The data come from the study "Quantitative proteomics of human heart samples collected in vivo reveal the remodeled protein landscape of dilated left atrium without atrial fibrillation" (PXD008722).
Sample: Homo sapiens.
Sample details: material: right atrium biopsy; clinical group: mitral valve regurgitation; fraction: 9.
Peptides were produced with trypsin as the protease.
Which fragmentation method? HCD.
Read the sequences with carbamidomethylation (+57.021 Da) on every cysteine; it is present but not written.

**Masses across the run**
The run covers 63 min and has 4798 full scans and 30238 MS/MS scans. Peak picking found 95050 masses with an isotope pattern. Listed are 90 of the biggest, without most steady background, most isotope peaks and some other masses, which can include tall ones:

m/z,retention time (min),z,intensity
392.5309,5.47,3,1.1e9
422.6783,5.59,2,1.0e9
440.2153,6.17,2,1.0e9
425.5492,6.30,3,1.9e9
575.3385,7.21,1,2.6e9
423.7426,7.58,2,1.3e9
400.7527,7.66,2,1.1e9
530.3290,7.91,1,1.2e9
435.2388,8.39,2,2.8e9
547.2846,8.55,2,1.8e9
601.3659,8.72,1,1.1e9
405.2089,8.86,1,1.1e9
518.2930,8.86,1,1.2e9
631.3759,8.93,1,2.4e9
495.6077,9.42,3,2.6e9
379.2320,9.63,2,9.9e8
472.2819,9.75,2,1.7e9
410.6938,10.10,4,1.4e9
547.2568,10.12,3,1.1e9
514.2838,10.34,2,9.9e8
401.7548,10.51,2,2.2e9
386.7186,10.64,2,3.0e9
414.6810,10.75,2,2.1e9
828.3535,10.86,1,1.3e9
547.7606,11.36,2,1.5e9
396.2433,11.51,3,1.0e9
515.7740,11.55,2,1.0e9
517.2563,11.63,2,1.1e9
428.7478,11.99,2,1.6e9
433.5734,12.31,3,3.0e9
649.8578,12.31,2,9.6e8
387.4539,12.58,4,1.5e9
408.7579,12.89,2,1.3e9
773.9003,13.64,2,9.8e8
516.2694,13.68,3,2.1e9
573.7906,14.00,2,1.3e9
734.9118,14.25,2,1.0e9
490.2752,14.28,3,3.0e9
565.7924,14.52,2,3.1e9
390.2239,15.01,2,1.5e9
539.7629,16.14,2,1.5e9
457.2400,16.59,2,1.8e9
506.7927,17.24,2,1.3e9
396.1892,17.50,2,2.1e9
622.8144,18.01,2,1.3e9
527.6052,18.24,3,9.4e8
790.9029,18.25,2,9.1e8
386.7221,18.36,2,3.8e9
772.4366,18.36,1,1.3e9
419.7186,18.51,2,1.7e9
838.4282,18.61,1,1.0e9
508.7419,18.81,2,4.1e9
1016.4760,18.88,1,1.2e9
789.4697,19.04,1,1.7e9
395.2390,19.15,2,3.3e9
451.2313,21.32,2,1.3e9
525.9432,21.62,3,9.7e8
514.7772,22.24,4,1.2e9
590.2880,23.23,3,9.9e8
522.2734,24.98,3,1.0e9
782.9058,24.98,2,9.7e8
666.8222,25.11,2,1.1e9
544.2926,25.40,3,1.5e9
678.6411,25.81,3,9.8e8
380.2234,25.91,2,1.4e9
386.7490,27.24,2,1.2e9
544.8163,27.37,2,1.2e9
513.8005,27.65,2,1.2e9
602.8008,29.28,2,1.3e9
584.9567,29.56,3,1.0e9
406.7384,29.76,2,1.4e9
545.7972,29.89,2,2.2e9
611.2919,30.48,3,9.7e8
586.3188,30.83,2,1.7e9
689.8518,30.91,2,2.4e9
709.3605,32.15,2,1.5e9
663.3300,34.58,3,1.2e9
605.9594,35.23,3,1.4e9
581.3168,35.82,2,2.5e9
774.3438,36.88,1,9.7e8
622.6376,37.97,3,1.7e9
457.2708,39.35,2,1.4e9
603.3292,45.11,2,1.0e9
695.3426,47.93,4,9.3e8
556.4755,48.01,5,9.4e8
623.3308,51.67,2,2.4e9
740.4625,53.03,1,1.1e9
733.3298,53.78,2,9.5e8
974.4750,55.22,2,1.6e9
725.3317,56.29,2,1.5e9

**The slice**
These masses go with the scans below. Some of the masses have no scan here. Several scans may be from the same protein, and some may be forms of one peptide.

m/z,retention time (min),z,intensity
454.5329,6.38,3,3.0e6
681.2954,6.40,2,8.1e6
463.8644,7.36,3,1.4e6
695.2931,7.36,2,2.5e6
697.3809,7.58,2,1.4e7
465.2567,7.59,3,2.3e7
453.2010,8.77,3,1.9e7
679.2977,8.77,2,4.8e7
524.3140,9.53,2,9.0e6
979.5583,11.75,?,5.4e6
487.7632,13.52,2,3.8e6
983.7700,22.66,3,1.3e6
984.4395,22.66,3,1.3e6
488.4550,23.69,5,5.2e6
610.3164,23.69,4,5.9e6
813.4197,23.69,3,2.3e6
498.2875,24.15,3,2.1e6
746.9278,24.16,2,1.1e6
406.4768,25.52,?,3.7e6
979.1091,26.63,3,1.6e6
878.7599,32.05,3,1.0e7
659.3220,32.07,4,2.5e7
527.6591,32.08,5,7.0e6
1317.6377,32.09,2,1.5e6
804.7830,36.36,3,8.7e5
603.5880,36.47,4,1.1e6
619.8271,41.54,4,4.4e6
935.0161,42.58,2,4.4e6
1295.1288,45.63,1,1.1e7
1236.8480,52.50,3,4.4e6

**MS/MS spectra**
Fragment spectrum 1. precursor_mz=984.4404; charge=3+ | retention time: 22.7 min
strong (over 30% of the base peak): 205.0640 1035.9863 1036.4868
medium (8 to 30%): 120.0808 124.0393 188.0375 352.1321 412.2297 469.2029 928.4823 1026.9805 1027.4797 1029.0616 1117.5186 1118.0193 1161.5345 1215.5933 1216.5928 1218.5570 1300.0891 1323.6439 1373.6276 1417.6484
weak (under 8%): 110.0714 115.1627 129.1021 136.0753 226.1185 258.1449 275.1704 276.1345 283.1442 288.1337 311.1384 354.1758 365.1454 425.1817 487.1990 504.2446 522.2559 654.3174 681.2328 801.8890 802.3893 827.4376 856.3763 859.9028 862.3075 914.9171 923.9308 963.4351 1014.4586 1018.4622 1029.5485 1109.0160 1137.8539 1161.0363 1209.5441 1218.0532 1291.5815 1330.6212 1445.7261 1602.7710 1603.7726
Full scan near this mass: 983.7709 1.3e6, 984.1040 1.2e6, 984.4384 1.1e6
Likeliest peptide: GM(ox)FYNSYPQQDGKSDGTETSTNLHQK via the M+2 peak
How sure: likely
Also possible: GM(ox)FYN(deam)SYPQQDGKSDGTETSTNLHQK via the M+1 peak [long shot]
Peak identities (first sequence):
imm. H: 110.07
imm. F: 120.08
y1-H2O: 129.10
imm. Y: 136.08
b2: 205.06
y2-NH3: 258.14
y2: 275.17
b3-CH4SO: 288.13
b3: 352.13
internal PQQ: 354.18
internal YNS: 365.15
y3: 412.23
internal FYN: 425.18
internal PQQD: 469.20
internal PQQDGK: 654.32
y15++: 801.89
y15++ M+1: 802.39
y7: 827.44
b7-NH3: 862.31
y17-NH3++: 914.92
y8: 928.48
y19-H2O++: 1026.98
y19-NH3++: 1027.48
y19++: 1035.99
y19++ M+1: 1036.49
y20++: 1117.52
y20++ M+1: 1118.02
y21++: 1161.04
y21++ M+1: 1161.53
y22-NH3++: 1209.54
y11: 1215.59
y11 M+1: 1216.59
y22++: 1218.05
y22++ M+1: 1218.56
y12: 1330.62
y13: 1417.65
y15: 1602.77
y15 M+1: 1603.77

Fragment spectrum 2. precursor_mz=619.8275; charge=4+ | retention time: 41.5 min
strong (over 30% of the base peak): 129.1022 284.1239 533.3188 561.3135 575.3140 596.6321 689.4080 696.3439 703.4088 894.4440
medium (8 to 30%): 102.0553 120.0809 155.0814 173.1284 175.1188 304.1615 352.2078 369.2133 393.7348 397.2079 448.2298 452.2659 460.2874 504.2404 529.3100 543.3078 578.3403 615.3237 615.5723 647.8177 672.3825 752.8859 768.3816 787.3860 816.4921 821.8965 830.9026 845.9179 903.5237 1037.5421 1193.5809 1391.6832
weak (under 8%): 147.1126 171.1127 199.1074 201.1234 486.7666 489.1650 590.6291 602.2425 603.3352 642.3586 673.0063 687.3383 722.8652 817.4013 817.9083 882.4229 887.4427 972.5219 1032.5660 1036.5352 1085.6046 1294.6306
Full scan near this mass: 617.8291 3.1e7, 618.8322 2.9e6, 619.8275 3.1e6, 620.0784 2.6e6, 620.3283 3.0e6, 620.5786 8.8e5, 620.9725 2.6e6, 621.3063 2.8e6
Likeliest peptide: no reliable match

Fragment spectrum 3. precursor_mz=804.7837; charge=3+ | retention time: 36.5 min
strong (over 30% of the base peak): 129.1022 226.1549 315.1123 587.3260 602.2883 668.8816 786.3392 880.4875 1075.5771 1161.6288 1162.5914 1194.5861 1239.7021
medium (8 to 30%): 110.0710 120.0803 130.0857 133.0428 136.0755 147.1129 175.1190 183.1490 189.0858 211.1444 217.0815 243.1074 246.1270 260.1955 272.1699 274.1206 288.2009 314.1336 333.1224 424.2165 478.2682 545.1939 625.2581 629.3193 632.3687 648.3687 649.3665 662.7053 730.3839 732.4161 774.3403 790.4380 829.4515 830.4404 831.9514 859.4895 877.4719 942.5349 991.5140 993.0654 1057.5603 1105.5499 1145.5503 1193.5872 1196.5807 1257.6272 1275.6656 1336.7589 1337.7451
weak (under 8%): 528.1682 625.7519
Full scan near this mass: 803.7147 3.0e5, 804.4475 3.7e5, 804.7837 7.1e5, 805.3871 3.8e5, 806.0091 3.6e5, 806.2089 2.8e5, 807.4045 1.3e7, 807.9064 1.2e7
Likeliest peptide: SEPLPKPPASAPPSILVKPENSR via the M+1 peak
How sure: near certain
Peak identities:
y1: 175.12
a2: 189.09
b2: 217.08
b3: 314.13
internal PPASA: 424.22
y5: 602.29
y12++: 668.88
y6: 730.38
y7: 829.45
y17++: 880.49
y8: 942.53
y19++: 993.07
b11-H2O: 1057.56
b11: 1075.58
y11: 1239.70
y12: 1336.76

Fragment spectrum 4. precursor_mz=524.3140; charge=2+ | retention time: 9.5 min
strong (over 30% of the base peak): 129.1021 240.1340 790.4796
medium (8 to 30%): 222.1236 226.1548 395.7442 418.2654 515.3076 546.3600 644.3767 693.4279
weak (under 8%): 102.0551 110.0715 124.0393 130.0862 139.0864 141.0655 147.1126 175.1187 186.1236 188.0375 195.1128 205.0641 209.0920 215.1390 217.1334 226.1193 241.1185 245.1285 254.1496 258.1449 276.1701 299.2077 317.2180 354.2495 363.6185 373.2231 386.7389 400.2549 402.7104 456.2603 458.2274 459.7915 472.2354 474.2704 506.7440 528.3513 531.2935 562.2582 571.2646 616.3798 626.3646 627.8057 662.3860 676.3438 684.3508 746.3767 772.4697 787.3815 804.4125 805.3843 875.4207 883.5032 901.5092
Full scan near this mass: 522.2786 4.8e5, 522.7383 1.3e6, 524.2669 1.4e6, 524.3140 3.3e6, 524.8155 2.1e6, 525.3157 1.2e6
Likeliest peptide: EKPFKTGLK
How sure: near certain
Peak identities:
a1: 102.06
y1-H2O: 129.10
y1-NH3: 130.09
y1: 147.11
internal PF-CO: 217.13
internal KP: 226.15
b2-H2O: 240.13
b2-NH3: 241.12
internal PF: 245.13
b2: 258.14
internal FK: 276.17
y3-H2O: 299.21
y3: 317.22
internal KPF: 373.22
y7-H2O++: 386.74
y7++: 395.74
y4-H2O: 400.25
y4: 418.27
y8++: 459.79
internal PFKT: 474.27
precursor-H2O++: 515.31
y5-H2O: 528.35
internal PFKTG: 531.29
y5: 546.36
internal PFKTGL: 644.38
y6: 693.43
y7-H2O: 772.47
y7: 790.48
b8-H2O: 883.50
b8: 901.51

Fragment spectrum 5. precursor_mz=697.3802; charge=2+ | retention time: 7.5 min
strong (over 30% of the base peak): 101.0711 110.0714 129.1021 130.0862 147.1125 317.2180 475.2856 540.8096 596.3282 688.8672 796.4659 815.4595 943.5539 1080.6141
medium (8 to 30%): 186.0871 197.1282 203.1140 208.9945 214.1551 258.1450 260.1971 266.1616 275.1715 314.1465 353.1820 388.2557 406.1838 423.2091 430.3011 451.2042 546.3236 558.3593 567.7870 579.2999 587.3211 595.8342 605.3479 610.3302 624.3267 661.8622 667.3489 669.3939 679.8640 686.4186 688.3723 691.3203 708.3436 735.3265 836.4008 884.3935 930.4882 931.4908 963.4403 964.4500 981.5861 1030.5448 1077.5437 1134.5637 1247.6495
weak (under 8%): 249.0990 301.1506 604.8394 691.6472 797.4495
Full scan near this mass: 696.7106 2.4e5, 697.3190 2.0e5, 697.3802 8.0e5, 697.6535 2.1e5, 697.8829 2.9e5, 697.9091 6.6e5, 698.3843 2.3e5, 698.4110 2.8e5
Likeliest peptide: ANQHKEQQLGLK
How sure: near certain
Peak identities:
imm. Q: 101.07
imm. H: 110.07
y1-H2O: 129.10
y1-NH3: 130.09
y1: 147.11
b2: 186.09
internal KE: 258.15
y2: 260.20
internal HK: 266.16
b3: 314.15
y3: 317.22
a4: 423.21
y4: 430.30
b4: 451.20
y9++: 540.81
y5: 558.36
b10++: 567.79
b5: 579.30
y10-H2O++: 595.83
y10-NH3++: 596.33
y10++: 604.84
b11++: 624.33
y11++: 661.86
y6-NH3: 669.39
y6: 686.42
precursor-H2O++: 688.37
precursor-NH3++: 688.87
b6-NH3: 691.32
b6: 708.34
y7-H2O: 797.45
y7: 815.46
b7: 836.40
y8: 943.55
b8: 964.45
b9: 1077.54
y9: 1080.61
b10: 1134.56
b11: 1247.65

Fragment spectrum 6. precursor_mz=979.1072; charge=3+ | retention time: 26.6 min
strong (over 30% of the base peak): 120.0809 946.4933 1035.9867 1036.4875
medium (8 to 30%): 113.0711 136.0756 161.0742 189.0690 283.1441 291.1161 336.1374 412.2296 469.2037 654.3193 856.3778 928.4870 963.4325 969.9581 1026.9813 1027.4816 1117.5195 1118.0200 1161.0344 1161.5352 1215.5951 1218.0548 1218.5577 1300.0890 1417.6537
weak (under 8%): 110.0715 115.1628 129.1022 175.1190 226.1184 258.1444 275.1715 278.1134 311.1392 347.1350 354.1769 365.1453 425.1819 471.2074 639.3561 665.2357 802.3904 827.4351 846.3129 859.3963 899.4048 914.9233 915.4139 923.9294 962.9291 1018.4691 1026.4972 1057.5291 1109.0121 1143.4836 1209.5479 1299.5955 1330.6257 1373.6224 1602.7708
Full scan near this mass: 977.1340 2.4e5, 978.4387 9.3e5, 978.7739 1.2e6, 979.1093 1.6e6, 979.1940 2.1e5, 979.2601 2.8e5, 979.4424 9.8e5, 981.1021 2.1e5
Likeliest peptide: GMFYNSYPQQDGKSDGTETSTNLHQK via the M+2 peak
How sure: likely
Also possible: GMFYN(deam)SYPQQDGKSDGTETSTNLHQK via the M+1 peak [long shot]
Peak identities (first sequence):
imm. H: 110.07
imm. F: 120.08
y1-H2O: 129.10
imm. Y: 136.08
a2: 161.07
b2: 189.07
internal PQ: 226.12
y2-NH3: 258.14
y2: 275.17
internal YN: 278.11
internal FY-CO: 283.14
internal FY: 311.14
b3: 336.14
internal YNS-H2O: 347.14
internal PQQ: 354.18
internal YNS: 365.15
y3: 412.23
internal FYN: 425.18
internal PQQD: 469.20
y5: 639.36
internal PQQDGK: 654.32
y7: 827.44
b7-NH3: 846.31
y16++: 859.40
y17-NH3++: 914.92
y8: 928.49
y19-H2O++: 1026.98
y19-NH3++: 1027.48
y19++: 1035.99
y19++ M+1: 1036.49
y9: 1057.53
y20-NH3++: 1109.01
y20++: 1117.52
y20++ M+1: 1118.02
y21++: 1161.03
y21++ M+1: 1161.54
y22-NH3++: 1209.55
y11: 1215.60
y22++: 1218.05
y22++ M+1: 1218.56
y23++: 1299.60
y23++ M+1: 1300.09
y12: 1330.63
y13: 1417.65
y15: 1602.77

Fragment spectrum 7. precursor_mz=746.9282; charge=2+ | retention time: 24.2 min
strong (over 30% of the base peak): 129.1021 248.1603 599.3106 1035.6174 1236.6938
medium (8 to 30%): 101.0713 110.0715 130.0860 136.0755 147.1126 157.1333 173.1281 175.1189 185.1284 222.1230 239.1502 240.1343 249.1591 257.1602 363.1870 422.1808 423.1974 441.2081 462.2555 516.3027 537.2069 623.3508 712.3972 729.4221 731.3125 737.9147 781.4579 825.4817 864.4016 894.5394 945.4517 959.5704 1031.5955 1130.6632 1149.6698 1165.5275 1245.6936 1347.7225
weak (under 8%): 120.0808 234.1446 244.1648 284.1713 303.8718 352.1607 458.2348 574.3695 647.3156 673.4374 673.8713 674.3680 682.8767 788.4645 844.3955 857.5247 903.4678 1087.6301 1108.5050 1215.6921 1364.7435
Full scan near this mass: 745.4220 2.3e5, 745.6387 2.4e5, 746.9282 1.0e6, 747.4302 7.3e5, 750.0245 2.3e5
Likeliest peptide: KQSNPLLIHVDTK
How sure: near certain
Peak identities:
imm. Q: 101.07
imm. H: 110.07
y1-H2O: 129.10
y1-NH3: 130.09
y1: 147.11
b2-H2O: 239.15
b2-NH3: 240.13
y2: 248.16
b2: 257.16
internal HVD: 352.16
y3: 363.19
b4-NH3: 441.21
b4: 458.23
y4: 462.26
b9++: 516.30
internal PLLIH: 574.37
y5: 599.31
b11++: 623.35
internal PLLIHV: 673.44
b12++: 673.87
y12-NH3++: 674.37
y12++: 682.88
y6: 712.40
precursor-H2O++: 737.91
b7: 781.46
y7: 825.48
b8: 894.54
b9: 1031.60
y9: 1035.62
b10: 1130.66
y10: 1149.67
y11: 1236.69
b11: 1245.69
y12-NH3: 1347.72
y12: 1364.74

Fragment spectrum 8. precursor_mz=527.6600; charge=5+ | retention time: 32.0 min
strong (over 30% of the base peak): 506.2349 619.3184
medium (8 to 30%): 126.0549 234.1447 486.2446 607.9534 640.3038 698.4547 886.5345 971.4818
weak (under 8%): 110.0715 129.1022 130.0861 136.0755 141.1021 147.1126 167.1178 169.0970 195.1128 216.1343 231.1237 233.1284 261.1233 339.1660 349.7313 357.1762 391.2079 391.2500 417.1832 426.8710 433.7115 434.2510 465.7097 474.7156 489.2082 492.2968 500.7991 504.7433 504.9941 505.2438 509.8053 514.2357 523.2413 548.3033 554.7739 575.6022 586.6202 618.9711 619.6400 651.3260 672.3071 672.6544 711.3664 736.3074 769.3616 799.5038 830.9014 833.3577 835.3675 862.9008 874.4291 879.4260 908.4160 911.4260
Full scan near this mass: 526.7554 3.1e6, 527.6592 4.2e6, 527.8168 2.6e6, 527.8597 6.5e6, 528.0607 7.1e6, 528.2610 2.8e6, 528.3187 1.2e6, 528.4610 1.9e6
Likeliest peptide: RSFDIPPPPM(ox)DEKHPYYNSISK
How sure: near certain
Peak identities:
imm. H: 110.07
y1-H2O: 129.10
y1-NH3: 130.09
imm. Y: 136.08
y1: 147.11
internal PP-CO: 167.12
internal PP: 195.11
y2-H2O: 216.13
internal PY-CO: 233.13
y2: 234.14
internal PY: 261.12
b3: 391.21
y8++: 486.24
b4-NH3: 489.21
b4: 506.23
y5: 548.30
y9++: 554.77
y14+++: 575.60
y15+++: 607.95
b5: 619.32
y16+++: 640.30
y17+++: 672.65
y6: 711.37
y14-CH4SO++: 830.90
y14++: 862.90
y7: 874.43
y15-CH4SO++: 879.43
y15++: 911.43
y8: 971.48
Probable co-eluting peptide: APSTPLLTVR [z=2] - b2 169.10, b4 357.18, y6 698.45, y7 799.50, y8 886.53

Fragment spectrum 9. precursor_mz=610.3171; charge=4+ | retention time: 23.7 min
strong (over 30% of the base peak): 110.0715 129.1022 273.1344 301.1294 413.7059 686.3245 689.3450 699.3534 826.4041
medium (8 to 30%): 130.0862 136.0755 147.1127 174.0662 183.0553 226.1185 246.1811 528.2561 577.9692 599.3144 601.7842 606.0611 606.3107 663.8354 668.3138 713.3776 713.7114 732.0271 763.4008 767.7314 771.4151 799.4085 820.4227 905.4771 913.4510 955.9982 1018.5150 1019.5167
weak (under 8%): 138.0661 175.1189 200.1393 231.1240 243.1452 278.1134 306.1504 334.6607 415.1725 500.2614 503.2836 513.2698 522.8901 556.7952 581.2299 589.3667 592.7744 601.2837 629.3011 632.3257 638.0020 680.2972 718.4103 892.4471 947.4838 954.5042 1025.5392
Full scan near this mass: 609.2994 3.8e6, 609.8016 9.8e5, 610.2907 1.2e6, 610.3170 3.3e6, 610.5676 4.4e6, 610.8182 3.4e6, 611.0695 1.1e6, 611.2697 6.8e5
Likeliest peptide: HYGGLTGLNKAETAAKHGEEQVK
How sure: near certain
Peak identities:
imm. H: 110.07
y1-H2O: 129.10
y1-NH3: 130.09
imm. Y: 136.08
y1: 147.11
internal KA: 200.14
internal NK: 243.15
y2: 246.18
a2: 273.13
internal YGG: 278.11
b2: 301.13
b6-H2O++: 306.15
b7-H2O++: 334.66
y7++: 413.71
b4: 415.17
a5: 500.26
y4: 503.28
y9++: 513.27
b5: 528.26
b11++: 556.80
y11++: 599.31
precursor-NH3++++: 606.06
precursor-NH3++++ M+1: 606.31
b6: 629.30
y5: 632.33
y12++: 663.84
b7-H2O: 668.31
b7: 686.32
y6: 689.35
y13++: 699.35
y21+++: 713.38
y21+++ M+1: 713.71
y14++: 763.40
y22+++: 767.73
a8: 771.42
b8: 799.41
y15++: 820.42
y7: 826.40
y17++: 905.48
b9: 913.45
y18-NH3++: 947.48
y8: 954.50
y18++: 956.00
y9: 1025.54

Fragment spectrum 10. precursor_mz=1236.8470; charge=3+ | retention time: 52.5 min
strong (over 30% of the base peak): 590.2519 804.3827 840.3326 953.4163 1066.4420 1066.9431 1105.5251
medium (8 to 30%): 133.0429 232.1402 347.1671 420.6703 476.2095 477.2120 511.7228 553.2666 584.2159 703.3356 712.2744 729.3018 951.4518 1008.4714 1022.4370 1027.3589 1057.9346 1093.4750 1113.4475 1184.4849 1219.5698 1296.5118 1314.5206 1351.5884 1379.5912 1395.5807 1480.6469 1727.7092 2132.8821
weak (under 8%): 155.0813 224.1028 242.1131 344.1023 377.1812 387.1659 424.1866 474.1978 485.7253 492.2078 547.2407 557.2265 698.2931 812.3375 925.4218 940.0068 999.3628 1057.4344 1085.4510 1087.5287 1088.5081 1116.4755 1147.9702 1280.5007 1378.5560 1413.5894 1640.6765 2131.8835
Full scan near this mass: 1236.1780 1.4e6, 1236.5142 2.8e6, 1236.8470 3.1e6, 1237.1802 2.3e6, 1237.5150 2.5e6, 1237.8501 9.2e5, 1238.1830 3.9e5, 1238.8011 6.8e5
Likeliest peptide: no peptide assigned

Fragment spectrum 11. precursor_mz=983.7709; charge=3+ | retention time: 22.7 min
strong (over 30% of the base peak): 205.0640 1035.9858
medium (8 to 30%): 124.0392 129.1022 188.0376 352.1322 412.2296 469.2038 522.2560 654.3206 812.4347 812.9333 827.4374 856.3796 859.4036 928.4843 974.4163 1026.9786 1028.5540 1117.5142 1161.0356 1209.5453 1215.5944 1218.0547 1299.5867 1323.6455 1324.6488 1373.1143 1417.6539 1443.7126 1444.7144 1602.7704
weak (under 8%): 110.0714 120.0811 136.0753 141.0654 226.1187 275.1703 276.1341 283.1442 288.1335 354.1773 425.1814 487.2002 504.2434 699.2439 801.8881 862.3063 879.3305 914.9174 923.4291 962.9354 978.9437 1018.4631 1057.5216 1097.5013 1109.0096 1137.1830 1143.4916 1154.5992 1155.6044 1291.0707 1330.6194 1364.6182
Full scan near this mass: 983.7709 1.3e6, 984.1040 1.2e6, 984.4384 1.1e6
Likeliest peptide: GM(ox)FYNSYPQQDGKSDGTETSTNLHQK
How sure: near certain
Peak identities:
imm. H: 110.07
imm. F: 120.08
y1-H2O: 129.10
imm. Y: 136.08
b2-CH4SO: 141.07
b2: 205.06
internal PQ: 226.12
y2: 275.17
b3-CH4SO: 288.13
b3: 352.13
internal PQQ: 354.18
y3: 412.23
internal FYN: 425.18
internal PQQD: 469.20
internal PQQDGK: 654.32
b6-NH3: 699.24
y15++: 801.89
y7: 827.44
y16++: 859.40
b7-NH3: 862.31
b7: 879.33
y17-NH3++: 914.92
y17++: 923.43
y8: 928.48
y18-NH3++: 978.94
y19-H2O++: 1026.98
y19++: 1035.99
y9: 1057.52
y20-NH3++: 1109.01
y20++: 1117.51
y21++: 1161.04
y22-NH3++: 1209.55
y11: 1215.59
y22++: 1218.05
y23-NH3++: 1291.07
y23++: 1299.59
y12: 1330.62
y24-NH3++: 1364.62
y24++: 1373.11
y13: 1417.65
y15: 1602.77

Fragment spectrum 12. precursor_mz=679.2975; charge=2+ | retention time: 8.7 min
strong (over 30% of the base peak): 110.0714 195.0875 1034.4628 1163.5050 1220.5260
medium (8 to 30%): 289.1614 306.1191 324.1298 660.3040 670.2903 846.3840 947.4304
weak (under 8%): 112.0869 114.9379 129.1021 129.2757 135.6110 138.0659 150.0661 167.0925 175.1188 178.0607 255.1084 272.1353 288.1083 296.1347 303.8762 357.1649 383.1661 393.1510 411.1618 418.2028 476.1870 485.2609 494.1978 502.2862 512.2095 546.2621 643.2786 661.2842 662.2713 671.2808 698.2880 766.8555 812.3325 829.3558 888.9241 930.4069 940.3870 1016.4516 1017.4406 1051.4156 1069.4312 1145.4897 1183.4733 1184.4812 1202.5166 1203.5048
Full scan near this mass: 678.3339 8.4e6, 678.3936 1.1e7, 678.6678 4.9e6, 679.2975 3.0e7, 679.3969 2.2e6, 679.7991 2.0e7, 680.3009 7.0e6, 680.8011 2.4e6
Likeliest peptide: HGESTWNQENR
How sure: near certain
Peak identities:
imm. H: 110.07
imm. R-NH3: 112.09
a2: 167.09
y1: 175.12
b2: 195.09
y2-NH3: 272.14
y2: 289.16
a3: 296.13
b3-H2O: 306.12
b3: 324.13
a4: 383.17
b4-H2O: 393.15
b4: 411.16
y3: 418.20
b5-H2O: 494.20
b5: 512.21
y4: 546.26
y5-NH3: 643.28
y5: 660.30
precursor-H2O++: 670.29
b6: 698.29
b7: 812.33
y6-NH3: 829.36
y6: 846.38
y7-NH3: 930.41
b8: 940.39
y7: 947.43
y8-H2O: 1016.45
y8-NH3: 1017.44
y8: 1034.46
b9-H2O: 1051.42
b9: 1069.43
y9-H2O: 1145.49
y9: 1163.51
b10: 1183.47
b10 M+1: 1184.48
y10-H2O: 1202.52
y10-NH3: 1203.50
y10: 1220.53

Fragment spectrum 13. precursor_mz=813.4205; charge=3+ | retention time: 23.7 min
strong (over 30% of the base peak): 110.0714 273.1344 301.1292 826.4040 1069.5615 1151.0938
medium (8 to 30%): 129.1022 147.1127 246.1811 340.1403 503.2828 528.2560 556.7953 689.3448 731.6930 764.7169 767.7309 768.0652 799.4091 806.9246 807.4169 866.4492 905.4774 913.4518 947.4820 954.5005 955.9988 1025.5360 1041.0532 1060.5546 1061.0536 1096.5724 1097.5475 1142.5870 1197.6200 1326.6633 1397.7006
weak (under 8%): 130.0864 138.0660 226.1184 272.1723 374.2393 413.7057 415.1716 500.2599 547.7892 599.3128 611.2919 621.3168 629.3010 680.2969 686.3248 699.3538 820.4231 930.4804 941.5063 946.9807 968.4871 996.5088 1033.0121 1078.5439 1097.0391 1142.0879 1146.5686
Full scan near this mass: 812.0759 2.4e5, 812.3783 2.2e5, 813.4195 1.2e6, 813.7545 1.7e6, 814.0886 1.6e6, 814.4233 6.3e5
Same neutral mass as scan 9, in a different charge state and at about the same time. The peaks in common include scan 9's y8, y9, y11++, y13++, y15++, y17++, y18++ and y22+++.
Likeliest peptide: HYGGLTGLNKAETAAKHGEEQVK
How sure: near certain
Peak identities:
imm. H: 110.07
y1-H2O: 129.10
y1-NH3: 130.09
y1: 147.11
y2: 246.18
a2: 273.13
b2: 301.13
b3-H2O: 340.14
y3: 374.24
y7++: 413.71
b4: 415.17
a5: 500.26
y4: 503.28
b5: 528.26
b11-H2O++: 547.79
b11++: 556.80
y11++: 599.31
b6-H2O: 611.29
b12++: 621.32
b6: 629.30
b7: 686.32
y6: 689.34
y13++: 699.35
y22+++: 767.73
y22+++ M+1: 768.07
b8: 799.41
b16++: 806.92
precursor-H2O+++: 807.42
y15++: 820.42
y7: 826.40
b17-H2O++: 866.45
y17++: 905.48
b9: 913.45
y18-NH3++: 947.48
y8: 954.50
y18++: 956.00
b19++: 968.49
y9: 1025.54
b20++: 1033.01
y20++: 1041.05
y21-H2O++: 1060.55
y21-NH3++: 1061.05
y21++: 1069.56
y10: 1096.57
b21++: 1097.04
b21++ M+1: 1097.55
y22-H2O++: 1142.09
y22-NH3++: 1142.59
b22++: 1146.57
y22++: 1151.09
y11: 1197.62
y12: 1326.66
y13: 1397.70

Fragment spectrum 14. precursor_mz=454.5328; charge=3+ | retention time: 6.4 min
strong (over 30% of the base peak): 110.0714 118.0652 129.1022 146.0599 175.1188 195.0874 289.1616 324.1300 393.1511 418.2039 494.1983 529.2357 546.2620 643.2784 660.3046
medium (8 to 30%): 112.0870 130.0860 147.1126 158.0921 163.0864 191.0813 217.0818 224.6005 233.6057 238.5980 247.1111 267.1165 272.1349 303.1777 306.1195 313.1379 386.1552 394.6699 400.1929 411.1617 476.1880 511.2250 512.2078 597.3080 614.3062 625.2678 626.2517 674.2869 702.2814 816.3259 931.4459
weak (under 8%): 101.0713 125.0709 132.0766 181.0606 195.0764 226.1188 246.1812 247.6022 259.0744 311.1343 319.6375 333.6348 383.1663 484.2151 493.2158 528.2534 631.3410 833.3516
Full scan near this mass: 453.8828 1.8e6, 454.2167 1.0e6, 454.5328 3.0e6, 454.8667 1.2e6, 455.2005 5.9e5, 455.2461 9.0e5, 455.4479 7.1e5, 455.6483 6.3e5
Against scan 12, this peptide measures about 4.00 Da heavier. Shared peaks include that scan's b3, b4, b5, y1, y2, y3, y4 and y5. Moved by the same mass: scan 12's b6 to 702.28, b7 to 816.33.
Likeliest peptide: HGESTW(kyn)NQENR
How sure: very likely
Peak identities:
imm. Q: 101.07
imm. H: 110.07
imm. R-NH3: 112.09
y1-NH3: 158.09
y1: 175.12
b2: 195.09
internal ES: 217.08
b5-H2O++: 247.60
y2-NH3: 272.13
y2: 289.16
b3-H2O: 306.12
b3: 324.13
a4: 383.17
b4-H2O: 393.15
y3-H2O: 400.19
b4: 411.16
y3: 418.20
a5: 484.22
b5-H2O: 494.20
y8-NH3++: 511.23
b5: 512.21
y4-H2O: 528.25
y4-NH3: 529.24
y4: 546.26
y5-NH3: 643.28
y5: 660.30
a6: 674.29
b6: 702.28
b7: 816.33
y6-NH3: 833.35

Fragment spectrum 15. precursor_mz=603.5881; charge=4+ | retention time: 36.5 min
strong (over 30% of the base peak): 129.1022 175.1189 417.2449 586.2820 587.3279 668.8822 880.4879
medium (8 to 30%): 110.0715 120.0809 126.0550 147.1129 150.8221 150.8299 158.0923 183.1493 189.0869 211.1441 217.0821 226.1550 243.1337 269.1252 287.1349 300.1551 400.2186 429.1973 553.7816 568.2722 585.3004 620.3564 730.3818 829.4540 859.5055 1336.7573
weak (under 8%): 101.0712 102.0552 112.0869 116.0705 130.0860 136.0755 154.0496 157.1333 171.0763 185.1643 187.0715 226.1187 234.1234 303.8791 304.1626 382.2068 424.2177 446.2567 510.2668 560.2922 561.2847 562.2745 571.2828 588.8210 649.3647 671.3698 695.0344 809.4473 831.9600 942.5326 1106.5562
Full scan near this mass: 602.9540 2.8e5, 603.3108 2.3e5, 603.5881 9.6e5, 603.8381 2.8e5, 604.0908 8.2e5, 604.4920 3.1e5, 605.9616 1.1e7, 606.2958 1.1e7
Likeliest peptide: SEPLPKPPASAPPSILVKPENSR
How sure: very likely
Peak identities:
imm. E: 102.06
imm. R-NH3: 112.09
y1-NH3: 158.09
y1: 175.12
a2: 189.09
b2: 217.08
internal PPASA: 424.22
y12+++: 446.26
y17+++: 587.33
y11++: 620.36
y12++: 668.88
y6: 730.38
y7: 829.45
y16++: 831.96
y17++: 880.49
y8: 942.53
y12: 1336.76

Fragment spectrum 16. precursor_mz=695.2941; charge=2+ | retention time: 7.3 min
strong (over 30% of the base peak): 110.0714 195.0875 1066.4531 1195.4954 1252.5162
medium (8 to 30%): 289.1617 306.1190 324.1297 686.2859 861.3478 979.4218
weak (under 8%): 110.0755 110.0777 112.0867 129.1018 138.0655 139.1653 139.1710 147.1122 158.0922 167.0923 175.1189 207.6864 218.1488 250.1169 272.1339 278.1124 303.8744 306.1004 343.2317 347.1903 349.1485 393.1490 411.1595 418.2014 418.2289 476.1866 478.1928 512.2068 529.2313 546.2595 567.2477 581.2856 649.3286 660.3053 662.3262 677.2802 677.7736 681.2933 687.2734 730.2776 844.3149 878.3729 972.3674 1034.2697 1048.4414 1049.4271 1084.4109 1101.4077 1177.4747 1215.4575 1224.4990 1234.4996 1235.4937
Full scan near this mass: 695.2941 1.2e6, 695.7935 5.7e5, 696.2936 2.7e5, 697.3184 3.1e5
Compared with scan 12, this peptide measures about 31.99 Da heavier. Shared peaks include scan 12's b3, b4, b5, y1, y2, y3, y4 and y5. Moved by the same mass: that scan's b6 to 730.28, b7 to 844.31, b10 to 1215.46, y6 to 878.37, y7 to 979.42.
Likeliest peptide: HGESTW(diox)NQENR
How sure: very likely
Peak identities:
imm. H: 110.07
imm. R-NH3: 112.09
y1-NH3: 158.09
a2: 167.09
y1: 175.12
b2: 195.09
y2-NH3: 272.13
y2: 289.16
b3-H2O: 306.12
b3: 324.13
b4-H2O: 393.15
b4: 411.16
y3: 418.20
b5: 512.21
y4-NH3: 529.23
y4: 546.26
y5: 660.31
precursor-H2O++: 686.29
b6: 730.28
b7: 844.31
y6-NH3: 861.35
y6: 878.37
y7: 979.42
y8-H2O: 1048.44
y8-NH3: 1049.43
y8: 1066.45
y9-H2O: 1177.47
y9: 1195.50
b10: 1215.46
y10-H2O: 1234.50
y10-NH3: 1235.49
y10: 1252.52

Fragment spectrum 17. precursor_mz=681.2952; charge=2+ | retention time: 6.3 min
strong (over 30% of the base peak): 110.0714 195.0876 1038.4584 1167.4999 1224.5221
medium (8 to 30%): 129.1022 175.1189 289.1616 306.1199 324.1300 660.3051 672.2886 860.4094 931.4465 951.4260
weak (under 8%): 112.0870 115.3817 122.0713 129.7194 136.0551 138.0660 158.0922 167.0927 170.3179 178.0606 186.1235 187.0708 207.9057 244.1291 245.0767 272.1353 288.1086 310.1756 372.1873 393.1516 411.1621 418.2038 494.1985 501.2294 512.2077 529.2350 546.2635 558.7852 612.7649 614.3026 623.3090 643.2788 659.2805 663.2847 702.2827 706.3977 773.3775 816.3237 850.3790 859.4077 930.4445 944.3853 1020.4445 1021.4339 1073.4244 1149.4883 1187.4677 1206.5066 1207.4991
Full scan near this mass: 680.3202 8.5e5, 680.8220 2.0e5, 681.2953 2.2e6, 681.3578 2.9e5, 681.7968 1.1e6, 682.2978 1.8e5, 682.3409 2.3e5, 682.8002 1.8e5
Same neutral mass as scan 14, at another charge and at about the same time. Shared peaks include that scan's b5, b6, b7, y1, y2, y3, y4 and y5.
Likeliest peptide: HGESTW(kyn)NQENR
How sure: very likely
Peak identities:
imm. H: 110.07
imm. R-NH3: 112.09
y1-NH3: 158.09
a2: 167.09
y1: 175.12
internal GE: 187.07
b2: 195.09
y2-NH3: 272.14
y2: 289.16
b3-H2O: 306.12
b3: 324.13
b4-H2O: 393.15
b4: 411.16
y3: 418.20
b5-H2O: 494.20
b5: 512.21
y4-NH3: 529.24
y4: 546.26
y10++: 612.76
y5-NH3: 643.28
y5: 660.31
precursor-H2O++: 672.29
b6: 702.28
b7: 816.32
y6: 850.38
b8: 944.39
y7: 951.43
y8-H2O: 1020.44
y8-NH3: 1021.43
y8: 1038.46
b9: 1073.42
y9-H2O: 1149.49
y9: 1167.50
b10: 1187.47
y10-H2O: 1206.51
y10-NH3: 1207.50
y10: 1224.52

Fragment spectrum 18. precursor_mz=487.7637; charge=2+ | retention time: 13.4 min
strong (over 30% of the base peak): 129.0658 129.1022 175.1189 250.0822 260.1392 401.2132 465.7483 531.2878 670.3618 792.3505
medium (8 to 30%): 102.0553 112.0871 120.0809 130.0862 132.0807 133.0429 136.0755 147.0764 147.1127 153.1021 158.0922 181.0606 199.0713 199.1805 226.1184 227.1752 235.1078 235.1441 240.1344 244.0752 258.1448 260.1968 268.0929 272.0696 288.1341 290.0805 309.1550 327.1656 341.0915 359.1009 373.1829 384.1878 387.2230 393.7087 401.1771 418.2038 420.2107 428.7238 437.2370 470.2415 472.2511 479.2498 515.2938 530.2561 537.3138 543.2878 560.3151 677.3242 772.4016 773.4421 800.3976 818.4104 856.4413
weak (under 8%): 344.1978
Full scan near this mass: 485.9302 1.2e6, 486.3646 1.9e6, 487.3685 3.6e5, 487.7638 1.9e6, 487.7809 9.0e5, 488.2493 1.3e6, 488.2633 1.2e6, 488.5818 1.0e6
Likeliest peptide: TWRLNER
How sure: near certain
Peak identities:
imm. E: 102.06
imm. R-NH3: 112.09
y1-NH3: 158.09
y1: 175.12
a2: 260.14
b2: 288.13
y5++: 344.20
y3-NH3: 401.18
y3: 418.20
y6-NH3++: 428.72
y6++: 437.24
precursor-NH3++: 479.25
y4: 531.29
y5-NH3: 670.36
b6: 800.40
y6-NH3: 856.44
Probable co-eluting peptide: RSEVAKDFEPER [z=3] - b3 373.18, y3 401.21, b4 472.25, y4 530.26, b5 543.29, y5 677.32, y6 792.35

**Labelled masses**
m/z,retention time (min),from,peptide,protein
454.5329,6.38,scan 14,HGESTW(kyn)NQENR,PGAM2
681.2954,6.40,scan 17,HGESTW(kyn)NQENR,PGAM2
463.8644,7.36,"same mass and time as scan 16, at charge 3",HGESTW(diox)NQENR,PGAM2
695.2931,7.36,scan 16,HGESTW(diox)NQENR,PGAM2
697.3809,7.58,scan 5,ANQHKEQQLGLK,COPS7A
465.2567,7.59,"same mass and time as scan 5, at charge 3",ANQHKEQQLGLK,COPS7A
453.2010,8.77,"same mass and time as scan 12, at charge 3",HGESTWNQENR,PGAM2
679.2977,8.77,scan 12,HGESTWNQENR,PGAM2
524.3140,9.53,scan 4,EKPFKTGLK,NARS1
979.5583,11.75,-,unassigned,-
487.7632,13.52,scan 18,TWRLNER,PGAM2 (or a close relative)
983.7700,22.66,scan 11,GM(ox)FYNSYPQQDGKSDGTETSTNLHQK,PREP
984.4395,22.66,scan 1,GM(ox)FYNSYPQQDGKSDGTETSTNLHQK via the M+2 peak (uncertain),PREP
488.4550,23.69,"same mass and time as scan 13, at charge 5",HYGGLTGLNKAETAAKHGEEQVK,PGAM2
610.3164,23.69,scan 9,HYGGLTGLNKAETAAKHGEEQVK,PGAM2
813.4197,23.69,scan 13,HYGGLTGLNKAETAAKHGEEQVK,PGAM2
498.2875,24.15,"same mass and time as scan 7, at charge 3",KQSNPLLIHVDTK,PREP
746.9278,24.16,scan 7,KQSNPLLIHVDTK,PREP
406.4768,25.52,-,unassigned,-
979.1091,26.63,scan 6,GMFYNSYPQQDGKSDGTETSTNLHQK via the M+2 peak (uncertain),PREP
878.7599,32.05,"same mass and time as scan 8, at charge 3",RSFDIPPPPM(ox)DEKHPYYNSISK,PGAM2
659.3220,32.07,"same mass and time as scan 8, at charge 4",RSFDIPPPPM(ox)DEKHPYYNSISK,PGAM2
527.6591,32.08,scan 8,RSFDIPPPPM(ox)DEKHPYYNSISK,PGAM2
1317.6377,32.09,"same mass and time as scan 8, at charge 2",RSFDIPPPPM(ox)DEKHPYYNSISK,PGAM2
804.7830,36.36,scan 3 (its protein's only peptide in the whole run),SEPLPKPPASAPPSILVKPENSR via the M+1 peak,SH3RF2 (rests on one peptide)
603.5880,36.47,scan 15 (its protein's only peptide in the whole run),SEPLPKPPASAPPSILVKPENSR,SH3RF2 (rests on one peptide)
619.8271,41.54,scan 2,unassigned,-
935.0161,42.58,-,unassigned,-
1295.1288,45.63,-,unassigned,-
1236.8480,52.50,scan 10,unassigned,-

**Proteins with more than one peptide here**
- Scans 1, 6, 7 and 11: 2 peptides of Prolyl endopeptidase (PREP, P48147). These scans cover residues 184-209 and 665-677 of its 710 residues.
- Scans 8, 9, 12, 13, 14, 16, 17 and 18: 4 peptides of Phosphoglycerate mutase 2 (PGAM2, P15259). These scans cover residues 11-21, 84-113 and 117-138 of its 253 residues. 1 of the peptides could also come from a close relative.